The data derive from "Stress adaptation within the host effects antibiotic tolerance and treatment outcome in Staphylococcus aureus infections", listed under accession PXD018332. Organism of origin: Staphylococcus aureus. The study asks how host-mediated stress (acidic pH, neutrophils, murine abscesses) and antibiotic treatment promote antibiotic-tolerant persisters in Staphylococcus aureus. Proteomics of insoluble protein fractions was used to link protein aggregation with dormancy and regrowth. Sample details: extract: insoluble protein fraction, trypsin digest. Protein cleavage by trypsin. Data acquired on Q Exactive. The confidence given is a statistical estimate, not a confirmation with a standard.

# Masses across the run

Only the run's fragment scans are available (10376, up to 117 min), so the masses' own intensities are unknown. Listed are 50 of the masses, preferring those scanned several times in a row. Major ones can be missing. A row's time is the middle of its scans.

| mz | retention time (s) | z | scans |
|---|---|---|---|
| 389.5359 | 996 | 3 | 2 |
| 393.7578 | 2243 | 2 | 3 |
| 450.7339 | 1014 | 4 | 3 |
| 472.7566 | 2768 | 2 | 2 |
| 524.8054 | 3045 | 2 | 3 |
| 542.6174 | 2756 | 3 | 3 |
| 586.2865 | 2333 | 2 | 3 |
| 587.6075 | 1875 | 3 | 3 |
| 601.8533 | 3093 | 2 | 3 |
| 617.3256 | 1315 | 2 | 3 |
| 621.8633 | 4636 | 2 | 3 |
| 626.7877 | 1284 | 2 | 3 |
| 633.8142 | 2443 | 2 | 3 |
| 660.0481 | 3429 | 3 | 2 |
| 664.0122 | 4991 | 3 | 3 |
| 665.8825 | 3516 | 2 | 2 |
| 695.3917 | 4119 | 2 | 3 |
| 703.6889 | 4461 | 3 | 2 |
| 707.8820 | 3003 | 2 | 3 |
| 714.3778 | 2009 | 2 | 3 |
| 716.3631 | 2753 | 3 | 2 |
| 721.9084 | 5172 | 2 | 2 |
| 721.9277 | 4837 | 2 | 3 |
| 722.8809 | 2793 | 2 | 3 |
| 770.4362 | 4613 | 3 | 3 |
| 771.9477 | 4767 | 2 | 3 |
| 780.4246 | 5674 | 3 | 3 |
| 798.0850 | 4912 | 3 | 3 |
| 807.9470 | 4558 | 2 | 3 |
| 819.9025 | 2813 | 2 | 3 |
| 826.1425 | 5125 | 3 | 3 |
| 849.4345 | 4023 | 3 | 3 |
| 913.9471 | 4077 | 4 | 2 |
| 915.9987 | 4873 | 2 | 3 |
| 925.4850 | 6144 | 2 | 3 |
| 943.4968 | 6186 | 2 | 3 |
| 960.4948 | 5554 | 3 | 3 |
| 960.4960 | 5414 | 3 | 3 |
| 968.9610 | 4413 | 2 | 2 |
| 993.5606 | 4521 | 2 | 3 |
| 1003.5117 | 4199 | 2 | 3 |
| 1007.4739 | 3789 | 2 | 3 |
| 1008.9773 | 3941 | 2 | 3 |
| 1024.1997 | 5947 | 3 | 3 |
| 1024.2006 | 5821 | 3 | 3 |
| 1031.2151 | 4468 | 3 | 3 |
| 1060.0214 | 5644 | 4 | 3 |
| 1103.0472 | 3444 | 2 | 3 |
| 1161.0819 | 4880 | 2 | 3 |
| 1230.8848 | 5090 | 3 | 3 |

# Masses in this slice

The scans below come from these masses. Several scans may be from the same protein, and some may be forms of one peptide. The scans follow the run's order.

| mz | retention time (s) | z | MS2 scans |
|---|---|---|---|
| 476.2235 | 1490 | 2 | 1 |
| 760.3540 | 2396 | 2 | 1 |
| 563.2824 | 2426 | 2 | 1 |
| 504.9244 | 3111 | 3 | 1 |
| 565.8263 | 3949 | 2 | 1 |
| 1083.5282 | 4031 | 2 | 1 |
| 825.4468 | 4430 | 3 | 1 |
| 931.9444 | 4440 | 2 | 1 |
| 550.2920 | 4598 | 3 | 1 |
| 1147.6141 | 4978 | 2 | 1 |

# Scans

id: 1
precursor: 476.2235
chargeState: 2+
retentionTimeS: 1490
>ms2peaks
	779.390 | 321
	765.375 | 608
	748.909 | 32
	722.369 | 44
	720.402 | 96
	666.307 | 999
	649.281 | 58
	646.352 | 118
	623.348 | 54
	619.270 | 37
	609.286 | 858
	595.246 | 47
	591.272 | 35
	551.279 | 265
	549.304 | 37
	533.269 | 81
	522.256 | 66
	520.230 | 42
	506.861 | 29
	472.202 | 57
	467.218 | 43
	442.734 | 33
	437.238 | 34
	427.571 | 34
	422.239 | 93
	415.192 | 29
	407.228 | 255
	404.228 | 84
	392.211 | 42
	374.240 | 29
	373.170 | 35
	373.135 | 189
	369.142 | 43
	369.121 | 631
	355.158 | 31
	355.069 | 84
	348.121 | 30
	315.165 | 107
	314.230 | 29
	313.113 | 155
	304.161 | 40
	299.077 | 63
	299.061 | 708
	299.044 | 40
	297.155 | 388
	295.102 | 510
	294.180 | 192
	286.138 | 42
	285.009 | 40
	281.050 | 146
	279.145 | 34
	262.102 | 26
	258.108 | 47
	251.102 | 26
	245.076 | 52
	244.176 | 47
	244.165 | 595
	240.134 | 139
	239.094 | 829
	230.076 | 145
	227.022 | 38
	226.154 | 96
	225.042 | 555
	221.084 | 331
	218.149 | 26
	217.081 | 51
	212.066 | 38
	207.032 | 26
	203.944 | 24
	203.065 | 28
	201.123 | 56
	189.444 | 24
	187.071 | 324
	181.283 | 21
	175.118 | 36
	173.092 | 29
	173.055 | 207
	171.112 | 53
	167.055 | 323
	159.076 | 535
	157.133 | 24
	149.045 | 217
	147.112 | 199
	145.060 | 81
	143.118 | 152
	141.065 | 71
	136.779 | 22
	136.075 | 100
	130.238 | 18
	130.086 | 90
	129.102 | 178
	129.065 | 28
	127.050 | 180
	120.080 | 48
Best candidate: GDGLSDYPK
Assignment confidence: high
Source protein: Purine nucleoside phosphorylase YlmD (ylmD, Q9ZHA4) (or a close relative)
Ions assigned:
609.286 → y5
244.165 → y2
779.390 → y7
407.228 → y3
173.055 → b2
147.112 → y1
129.102 → y1-H2O
230.076 → b3
136.075 → Y immonium
226.154 → y2-H2O
130.086 → y1-NH3
145.060 → a2
522.256 → y4
722.369 → y6
467.218 → parent-H2O^2+
286.138 → int. DGL
212.066 → b3-H2O
373.170 → int. DGLS
591.272 → y5-H2O

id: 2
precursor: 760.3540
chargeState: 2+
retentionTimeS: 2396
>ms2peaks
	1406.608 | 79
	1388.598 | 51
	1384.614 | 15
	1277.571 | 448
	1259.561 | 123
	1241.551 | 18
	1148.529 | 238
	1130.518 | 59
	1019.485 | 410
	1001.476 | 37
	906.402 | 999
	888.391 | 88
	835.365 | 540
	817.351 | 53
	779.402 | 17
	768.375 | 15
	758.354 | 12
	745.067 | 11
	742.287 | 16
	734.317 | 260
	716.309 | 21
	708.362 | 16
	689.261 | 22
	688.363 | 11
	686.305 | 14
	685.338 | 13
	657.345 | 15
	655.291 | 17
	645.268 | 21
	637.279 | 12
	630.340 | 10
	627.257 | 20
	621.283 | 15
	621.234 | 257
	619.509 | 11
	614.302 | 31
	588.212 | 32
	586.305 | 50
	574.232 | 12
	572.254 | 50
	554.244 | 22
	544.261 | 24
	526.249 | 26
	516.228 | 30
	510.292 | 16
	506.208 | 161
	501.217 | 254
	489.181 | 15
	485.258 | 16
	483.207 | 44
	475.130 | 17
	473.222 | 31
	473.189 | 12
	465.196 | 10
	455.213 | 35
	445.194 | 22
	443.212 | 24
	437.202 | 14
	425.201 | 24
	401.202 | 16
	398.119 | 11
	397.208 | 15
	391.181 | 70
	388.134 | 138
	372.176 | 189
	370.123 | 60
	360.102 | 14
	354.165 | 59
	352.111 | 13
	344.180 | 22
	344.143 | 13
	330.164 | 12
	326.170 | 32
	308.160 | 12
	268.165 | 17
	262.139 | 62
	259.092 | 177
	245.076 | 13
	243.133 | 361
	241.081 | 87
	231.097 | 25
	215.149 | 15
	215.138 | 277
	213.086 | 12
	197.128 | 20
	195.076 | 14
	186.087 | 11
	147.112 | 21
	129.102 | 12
Best candidate: IEEEIATLDDEDK
Assignment confidence: high
Source protein: Ribosome-binding ATPase YchF (ychF, A0A380EEK2)
Ions assigned:
906.402 → y8
835.365 → y7
1277.571 → y11
1019.485 → y9
243.133 → b2
215.138 → a2
734.317 → y6
621.234 → y5
501.217 → b4
1148.529 → y10
372.176 → b3
259.092 → int. EE
506.208 → y4
388.134 → int. EEE
1259.561 → y11-H2O
888.391 → y8-H2O
241.081 → int. EE-H2O
1406.608 → y12
391.181 → y3
262.139 → y2
370.123 → int. EEE-H2O
354.165 → b3-H2O
1130.518 → y10-H2O
817.351 → y7-H2O
1388.598 → y12-H2O
586.305 → a5
483.207 → b4-H2O
1001.476 → y9-H2O
473.222 → a4
614.302 → b5
231.097 → int. EE-CO
443.212 → int. EEIA
344.180 → a3
445.194 → y8-NH3^2+
716.309 → y6-H2O
147.112 → y1
475.130 → int. DDED
401.202 → int. ATLD
657.345 → a6
768.375 → b7-H2O
489.181 → y4-NH3
360.102 → int. DDE
245.076 → int. DE
344.143 → int. LDD
685.338 → b6
129.102 → y1-H2O
473.189 → int. LDDE
330.164 → int. TLD

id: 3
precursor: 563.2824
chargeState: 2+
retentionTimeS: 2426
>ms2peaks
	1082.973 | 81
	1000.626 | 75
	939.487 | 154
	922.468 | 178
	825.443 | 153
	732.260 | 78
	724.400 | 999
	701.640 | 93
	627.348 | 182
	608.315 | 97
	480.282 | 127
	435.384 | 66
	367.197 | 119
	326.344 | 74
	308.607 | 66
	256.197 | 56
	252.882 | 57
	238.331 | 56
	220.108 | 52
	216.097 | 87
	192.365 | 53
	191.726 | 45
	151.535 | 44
Best candidate: ADNTPFIGYK
Assignment confidence: high
Source protein: Dihydroorotase (pyrC, P65905)
Ions assigned:
724.400 → y6
627.348 → y5
922.468 → y8-NH3
939.487 → y8
825.443 → y7
480.282 → y4
367.197 → y3
216.097 → int. NT

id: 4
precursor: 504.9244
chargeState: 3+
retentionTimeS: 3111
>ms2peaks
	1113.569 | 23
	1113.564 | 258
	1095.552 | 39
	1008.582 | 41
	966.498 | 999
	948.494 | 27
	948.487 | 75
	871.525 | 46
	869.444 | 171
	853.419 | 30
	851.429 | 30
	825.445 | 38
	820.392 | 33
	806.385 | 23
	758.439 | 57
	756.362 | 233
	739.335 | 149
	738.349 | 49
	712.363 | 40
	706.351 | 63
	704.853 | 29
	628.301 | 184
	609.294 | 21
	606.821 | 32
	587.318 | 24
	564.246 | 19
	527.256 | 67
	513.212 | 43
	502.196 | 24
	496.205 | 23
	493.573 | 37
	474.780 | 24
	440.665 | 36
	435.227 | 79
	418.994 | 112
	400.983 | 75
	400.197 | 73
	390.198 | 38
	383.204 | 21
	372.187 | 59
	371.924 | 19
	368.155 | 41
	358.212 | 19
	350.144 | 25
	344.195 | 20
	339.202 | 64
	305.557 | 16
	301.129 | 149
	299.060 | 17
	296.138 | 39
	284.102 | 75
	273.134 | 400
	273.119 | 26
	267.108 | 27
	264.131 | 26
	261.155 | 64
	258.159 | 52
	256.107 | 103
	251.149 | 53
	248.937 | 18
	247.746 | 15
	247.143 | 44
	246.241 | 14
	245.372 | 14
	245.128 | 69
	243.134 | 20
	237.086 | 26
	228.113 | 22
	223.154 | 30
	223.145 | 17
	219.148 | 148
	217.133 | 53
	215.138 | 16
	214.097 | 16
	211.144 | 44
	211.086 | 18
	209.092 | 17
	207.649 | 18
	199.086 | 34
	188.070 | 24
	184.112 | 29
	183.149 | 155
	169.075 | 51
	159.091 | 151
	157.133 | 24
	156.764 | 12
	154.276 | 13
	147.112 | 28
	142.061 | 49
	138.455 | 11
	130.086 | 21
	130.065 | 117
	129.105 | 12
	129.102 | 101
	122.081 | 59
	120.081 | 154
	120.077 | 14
Best candidate: NWVFPIQTHENK
Assignment confidence: high
Source protein: Purine nucleoside phosphorylase YlmD (ylmD, Q9ZHA4) (or a close relative)
Ions assigned:
966.498 → y8
273.134 → a2
756.362 → y6
628.301 → y5
869.444 → y7
183.149 → int. PI-CO
120.081 → F immonium
159.091 → W immonium
301.129 → b2
739.335 → y6-NH3
219.148 → int. VF-CO
129.102 → y1-H2O
435.227 → y7^2+
948.487 → y8-H2O
284.102 → b2-NH3
400.197 → b3
245.128 → int. FP
527.256 → y4
261.155 → y2
339.202 → int. PIQ
706.351 → int. PIQTHE
372.187 → y3-H2O
217.133 → int. FP-CO
738.349 → y6-H2O
247.143 → int. VF
211.144 → int. PI
368.155 → int. THE
1095.552 → y9-H2O
390.198 → y3
606.821 → y10^2+
851.429 → y7-H2O
147.112 → y1
267.108 → int. HE
264.131 → y4^2+
350.144 → int. THE-H2O
1113.569 → y9
130.086 → y1-NH3
344.195 → int. VFP
358.212 → int. FPI

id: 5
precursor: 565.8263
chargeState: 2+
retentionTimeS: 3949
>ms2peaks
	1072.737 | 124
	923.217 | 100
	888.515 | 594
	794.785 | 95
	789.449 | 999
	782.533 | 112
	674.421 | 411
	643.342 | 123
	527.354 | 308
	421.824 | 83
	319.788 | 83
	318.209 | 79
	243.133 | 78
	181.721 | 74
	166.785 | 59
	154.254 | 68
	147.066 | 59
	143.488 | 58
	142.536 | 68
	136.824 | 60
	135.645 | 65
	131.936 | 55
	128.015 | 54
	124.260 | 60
Best candidate: ELVDFPALVK
Assignment confidence: fairly high
Source protein: Dihydroorotase (pyrC, P65905)
Ions assigned:
789.449 → y7
888.515 → y8
674.421 → y6
527.354 → y5
243.133 → b2

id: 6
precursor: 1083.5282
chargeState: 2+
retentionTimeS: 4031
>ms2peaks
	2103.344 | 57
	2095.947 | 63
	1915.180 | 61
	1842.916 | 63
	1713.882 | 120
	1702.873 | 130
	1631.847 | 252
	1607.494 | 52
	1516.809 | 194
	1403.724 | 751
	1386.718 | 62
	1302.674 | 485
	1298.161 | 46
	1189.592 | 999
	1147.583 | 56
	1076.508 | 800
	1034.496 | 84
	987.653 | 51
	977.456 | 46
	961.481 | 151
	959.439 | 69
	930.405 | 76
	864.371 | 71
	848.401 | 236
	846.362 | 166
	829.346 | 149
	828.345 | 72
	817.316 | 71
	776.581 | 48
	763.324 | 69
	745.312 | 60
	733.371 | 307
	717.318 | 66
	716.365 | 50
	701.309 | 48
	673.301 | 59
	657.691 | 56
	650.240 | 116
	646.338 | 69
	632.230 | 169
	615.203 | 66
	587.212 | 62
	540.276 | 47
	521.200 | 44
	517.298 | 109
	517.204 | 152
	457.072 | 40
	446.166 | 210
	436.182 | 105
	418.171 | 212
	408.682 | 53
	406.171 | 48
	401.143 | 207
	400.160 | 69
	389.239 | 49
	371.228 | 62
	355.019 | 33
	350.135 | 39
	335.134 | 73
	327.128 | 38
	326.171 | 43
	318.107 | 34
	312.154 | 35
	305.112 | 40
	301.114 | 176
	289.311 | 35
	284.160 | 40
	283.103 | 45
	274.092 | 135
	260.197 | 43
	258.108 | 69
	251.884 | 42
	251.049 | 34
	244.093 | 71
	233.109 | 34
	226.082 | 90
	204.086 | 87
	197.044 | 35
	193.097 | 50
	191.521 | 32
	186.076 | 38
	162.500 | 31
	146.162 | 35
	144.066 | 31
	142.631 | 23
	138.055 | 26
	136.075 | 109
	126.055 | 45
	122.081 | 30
Best candidate: ENGYADLTIIDLDSEQEIK
Assignment confidence: high
Source protein: Dihydroorotase (pyrC, P65905)
Ions assigned:
1189.592 → y10
1076.508 → y9
1403.724 → y12
1302.674 → y11
733.371 → y6
1631.847 → y14
848.401 → y7
446.166 → b4-H2O
1516.809 → y13
301.114 → b3
632.230 → b6-H2O
846.362 → b8-H2O
517.204 → b5-H2O
961.481 → y8
1702.873 → y15
650.240 → b6
517.298 → y4
136.075 → Y immonium
226.082 → b2-H2O
335.134 → int. NGY
244.093 → b2
864.371 → b8
959.439 → b9-H2O
646.338 → y5
258.108 → int. EQ
763.324 → b7
371.228 → y3-H2O
745.312 → b7-H2O
389.239 → y3
406.171 → int. NGYA
977.456 → b9
283.103 → b3-H2O
260.197 → y2
350.135 → int. YAD

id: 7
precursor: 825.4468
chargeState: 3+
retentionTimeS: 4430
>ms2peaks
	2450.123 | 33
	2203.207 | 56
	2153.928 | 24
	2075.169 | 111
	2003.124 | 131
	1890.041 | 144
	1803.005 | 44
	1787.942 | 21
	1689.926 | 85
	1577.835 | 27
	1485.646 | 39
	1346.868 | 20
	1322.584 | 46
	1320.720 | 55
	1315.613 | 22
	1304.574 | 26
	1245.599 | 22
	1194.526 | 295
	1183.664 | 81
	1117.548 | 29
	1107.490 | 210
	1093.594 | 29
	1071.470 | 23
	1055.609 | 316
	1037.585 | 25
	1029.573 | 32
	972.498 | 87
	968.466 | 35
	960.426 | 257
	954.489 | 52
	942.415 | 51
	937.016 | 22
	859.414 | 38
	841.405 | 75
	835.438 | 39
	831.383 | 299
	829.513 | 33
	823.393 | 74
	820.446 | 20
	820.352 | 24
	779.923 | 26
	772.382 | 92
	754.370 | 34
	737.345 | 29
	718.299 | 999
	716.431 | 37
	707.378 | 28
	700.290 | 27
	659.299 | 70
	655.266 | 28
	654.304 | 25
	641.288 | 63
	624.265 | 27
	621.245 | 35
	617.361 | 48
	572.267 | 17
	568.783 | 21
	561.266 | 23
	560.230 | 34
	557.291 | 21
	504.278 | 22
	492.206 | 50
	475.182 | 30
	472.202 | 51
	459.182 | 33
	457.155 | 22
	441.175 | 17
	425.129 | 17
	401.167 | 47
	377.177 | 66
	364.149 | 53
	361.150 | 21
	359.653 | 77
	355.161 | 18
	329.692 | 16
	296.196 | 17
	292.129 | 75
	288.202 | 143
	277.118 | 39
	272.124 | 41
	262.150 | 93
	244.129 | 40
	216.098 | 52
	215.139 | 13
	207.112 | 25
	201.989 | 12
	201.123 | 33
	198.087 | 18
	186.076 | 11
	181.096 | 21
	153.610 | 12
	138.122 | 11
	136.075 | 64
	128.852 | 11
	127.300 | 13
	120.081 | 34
Best candidate: DGVEALSLIQQHQPELVITDIR
Assignment confidence: high
Source protein: Transcriptional regulatory protein HptR (hptR, Q99X00)
Ions assigned:
1055.609 → y9
1890.041 → y16
288.202 → y2
2003.124 → y17
1689.926 → y14
1183.664 → y10
2203.207 → y19
1320.720 → y11
472.202 → b5
617.361 → y5
401.167 → b4
1803.005 → y15
272.124 → b3
244.129 → a3
716.431 → y6
829.513 → y7
1093.594 → y19-NH3^2+
779.923 → y13-H2O^2+
1037.585 → y18^2+
654.304 → b7-H2O
504.278 → y4
937.016 → y16-NH3^2+
355.161 → int. QPE

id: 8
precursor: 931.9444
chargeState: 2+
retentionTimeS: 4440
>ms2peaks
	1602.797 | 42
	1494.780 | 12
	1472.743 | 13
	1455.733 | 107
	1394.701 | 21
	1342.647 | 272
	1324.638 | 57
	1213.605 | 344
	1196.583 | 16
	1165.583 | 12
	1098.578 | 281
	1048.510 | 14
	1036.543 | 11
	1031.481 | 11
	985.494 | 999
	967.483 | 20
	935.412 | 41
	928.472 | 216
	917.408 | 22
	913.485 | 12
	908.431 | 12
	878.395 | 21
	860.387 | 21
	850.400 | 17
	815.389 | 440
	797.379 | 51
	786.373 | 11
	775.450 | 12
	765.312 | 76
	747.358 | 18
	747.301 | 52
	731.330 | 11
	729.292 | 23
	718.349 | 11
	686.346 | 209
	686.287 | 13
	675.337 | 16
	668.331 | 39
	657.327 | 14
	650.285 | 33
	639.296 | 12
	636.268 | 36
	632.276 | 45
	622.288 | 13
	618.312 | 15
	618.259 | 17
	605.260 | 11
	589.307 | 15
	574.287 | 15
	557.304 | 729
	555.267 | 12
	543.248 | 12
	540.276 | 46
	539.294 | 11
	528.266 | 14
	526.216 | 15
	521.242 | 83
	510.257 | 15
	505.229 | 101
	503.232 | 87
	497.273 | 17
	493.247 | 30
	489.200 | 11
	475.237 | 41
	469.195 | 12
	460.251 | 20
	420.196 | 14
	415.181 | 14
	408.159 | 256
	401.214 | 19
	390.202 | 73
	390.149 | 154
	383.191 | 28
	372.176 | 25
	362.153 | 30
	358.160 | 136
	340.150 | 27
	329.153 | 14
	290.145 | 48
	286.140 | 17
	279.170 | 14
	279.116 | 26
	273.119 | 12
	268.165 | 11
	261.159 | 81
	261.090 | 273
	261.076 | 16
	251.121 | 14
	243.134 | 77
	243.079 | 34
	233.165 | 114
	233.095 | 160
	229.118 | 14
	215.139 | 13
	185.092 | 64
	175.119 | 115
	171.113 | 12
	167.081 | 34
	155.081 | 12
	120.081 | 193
Best candidate: EMFLEDLGIEEPGLDR
Assignment confidence: high
Source protein: Ribosome-binding ATPase YchF (ychF, A0A380EEK2)
Ions assigned:
985.494 → y9
557.304 → y5
815.389 → y7
1213.605 → y11
1098.578 → y10
261.090 → b2
1342.647 → y12
408.159 → b3
928.472 → y8
686.346 → y6
120.081 → F immonium
233.095 → a2
390.149 → b3-H2O
358.160 → int. LED
175.119 → y1
233.165 → int. FL-CO
1455.733 → y13
505.229 → int. FLED
503.232 → b4-H2O
521.242 → b4
261.159 → int. FL
243.134 → int. LE
765.312 → b6
390.202 → int. FLE
1324.638 → y12-H2O
747.301 → b6-H2O
797.379 → y7-H2O
290.145 → y2
540.276 → y5-NH3
632.276 → b5-H2O
1602.797 → y14
935.412 → b8
668.331 → y6-H2O
243.079 → b2-H2O
650.285 → b5
493.247 → y9^2+
383.191 → int. PGLD
340.150 → int. LED-H2O
279.116 → int. MF
372.176 → int. IEE
917.408 → b8-H2O
878.395 → b7
860.387 → b7-H2O
460.251 → y4
967.483 → y9-H2O
850.400 → a7
286.140 → int. DLG
1196.583 → y11-NH3
415.181 → int. EDLG
229.118 → int. DL
1048.510 → b9
251.121 → int. MF-CO
622.288 → a5
215.139 → int. LE-CO
155.081 → int. PG
273.119 → y2-NH3
171.113 → int. LG
268.165 → int. PGL
539.294 → y5-H2O

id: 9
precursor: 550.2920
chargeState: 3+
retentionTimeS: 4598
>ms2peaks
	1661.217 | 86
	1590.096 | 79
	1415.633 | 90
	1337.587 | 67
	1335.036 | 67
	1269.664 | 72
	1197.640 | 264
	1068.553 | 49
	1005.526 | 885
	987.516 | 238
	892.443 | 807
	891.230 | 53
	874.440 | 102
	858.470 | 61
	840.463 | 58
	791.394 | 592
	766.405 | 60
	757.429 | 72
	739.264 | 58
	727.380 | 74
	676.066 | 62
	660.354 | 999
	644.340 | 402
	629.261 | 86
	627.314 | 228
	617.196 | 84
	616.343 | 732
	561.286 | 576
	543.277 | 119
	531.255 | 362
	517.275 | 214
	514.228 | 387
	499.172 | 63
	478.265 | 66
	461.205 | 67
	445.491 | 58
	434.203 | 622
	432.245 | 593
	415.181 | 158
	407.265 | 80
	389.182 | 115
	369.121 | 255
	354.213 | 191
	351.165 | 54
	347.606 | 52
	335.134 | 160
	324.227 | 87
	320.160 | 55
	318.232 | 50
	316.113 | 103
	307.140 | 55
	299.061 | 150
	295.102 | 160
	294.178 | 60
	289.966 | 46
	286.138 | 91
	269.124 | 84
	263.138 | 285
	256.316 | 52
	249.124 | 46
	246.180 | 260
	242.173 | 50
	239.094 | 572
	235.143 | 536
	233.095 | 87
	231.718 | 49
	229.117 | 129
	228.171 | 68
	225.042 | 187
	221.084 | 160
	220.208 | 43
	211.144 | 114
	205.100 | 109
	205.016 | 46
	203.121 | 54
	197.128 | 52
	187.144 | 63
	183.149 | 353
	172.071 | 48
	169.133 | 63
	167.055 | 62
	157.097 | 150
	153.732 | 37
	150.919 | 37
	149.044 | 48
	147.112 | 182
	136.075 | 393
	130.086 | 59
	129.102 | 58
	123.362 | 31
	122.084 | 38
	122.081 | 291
Best candidate: VYGNPILTMVEGEVK
Assignment confidence: high
Source protein: Dihydroorotase (pyrC, P65905)
Ions assigned:
660.354 → y6
1005.526 → y9
892.443 → y8
616.343 → a6
434.203 → b4
432.245 → y4
791.394 → y7
561.286 → y5
235.143 → a2
644.340 → b6
136.075 → Y immonium
514.228 → b5-NH3
531.255 → b5
183.149 → int. PI-CO
263.138 → b2
246.180 → y2
987.516 → y9-H2O
627.314 → b6-NH3
147.112 → y1
335.134 → int. YGN
415.181 → int. VEGE
229.117 → int. VE
543.277 → y5-H2O
211.144 → int. PI
205.100 → int. TM-CO
316.113 → int. EGE
874.440 → y8-H2O
286.138 → int. VEG
233.095 → int. TM
324.227 → int. PIL
269.124 → int. GNP
757.429 → b7
228.171 → y2-H2O
461.205 → int. TMVE
858.470 → b8
130.086 → y1-NH3
129.102 → y1-H2O
840.463 → b8-H2O
320.160 → b3
172.071 → int. GN

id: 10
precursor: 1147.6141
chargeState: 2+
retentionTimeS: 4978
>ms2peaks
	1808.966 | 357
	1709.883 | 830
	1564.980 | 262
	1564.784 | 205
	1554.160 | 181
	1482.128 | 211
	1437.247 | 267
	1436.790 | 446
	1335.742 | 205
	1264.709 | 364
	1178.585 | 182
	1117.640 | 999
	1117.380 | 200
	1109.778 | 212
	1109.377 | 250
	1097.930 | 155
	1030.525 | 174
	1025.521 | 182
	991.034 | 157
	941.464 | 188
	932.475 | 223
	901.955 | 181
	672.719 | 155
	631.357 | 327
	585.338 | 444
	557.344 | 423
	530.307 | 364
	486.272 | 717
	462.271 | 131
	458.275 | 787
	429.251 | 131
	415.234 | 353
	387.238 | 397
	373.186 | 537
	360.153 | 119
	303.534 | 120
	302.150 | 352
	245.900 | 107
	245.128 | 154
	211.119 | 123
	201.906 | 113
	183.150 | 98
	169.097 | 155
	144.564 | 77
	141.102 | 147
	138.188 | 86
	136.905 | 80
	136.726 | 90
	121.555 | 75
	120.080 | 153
Best candidate: APFGIVGSETAFPLLYTHFVK
Assignment confidence: high
Source protein: Dihydroorotase (pyrC, P65905)
Ions assigned:
1117.640 → y9
1709.883 → y15
458.275 → a5
486.272 → b5
373.186 → b4
1436.790 → y12
585.338 → b6
557.344 → a6
530.307 → y4
1264.709 → y10
1808.966 → y16
415.234 → int. PFGI
302.150 → int. PFG
631.357 → y5
1335.742 → y11
941.464 → b10-H2O
1030.525 → b11
169.097 → b2
245.128 → int. PF
120.080 → F immonium
141.102 → a2
429.251 → int. AFPL

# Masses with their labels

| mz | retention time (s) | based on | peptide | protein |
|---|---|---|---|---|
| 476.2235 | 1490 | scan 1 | GDGLSDYPK | ylmD (or a close relative) |
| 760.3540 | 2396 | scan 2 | IEEEIATLDDEDK | ychF |
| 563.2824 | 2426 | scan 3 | ADNTPFIGYK | pyrC |
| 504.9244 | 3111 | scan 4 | NWVFPIQTHENK | ylmD (or a close relative) |
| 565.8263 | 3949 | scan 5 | ELVDFPALVK | pyrC |
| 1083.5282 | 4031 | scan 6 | ENGYADLTIIDLDSEQEIK | pyrC |
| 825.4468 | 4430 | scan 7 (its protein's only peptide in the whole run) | DGVEALSLIQQHQPELVITDIR | hptR (rests on one peptide) |
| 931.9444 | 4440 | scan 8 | EMFLEDLGIEEPGLDR | ychF |
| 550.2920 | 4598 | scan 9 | VYGNPILTMVEGEVK | pyrC |
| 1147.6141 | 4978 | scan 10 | APFGIVGSETAFPLLYTHFVK | pyrC |

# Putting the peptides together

- Scans 1 and 4: 2 peptides of Purine nucleoside phosphorylase YlmD (ylmD, Q9ZHA4). These scans cover residues 30-38 and 71-82 of its 263 residues. Each could also come from a close relative.
- Scans 2 and 8: 2 peptides of Ribosome-binding ATPase YchF (ychF, A0A380EEK2). These scans cover residues 242-270 of its 367 residues.
- Scans 3, 5, 6, 9 and 10: 5 peptides of Dihydroorotase (pyrC, P65905). These scans cover residues 132-141, 319-339, 369-387 and 395-419 of its 424 residues.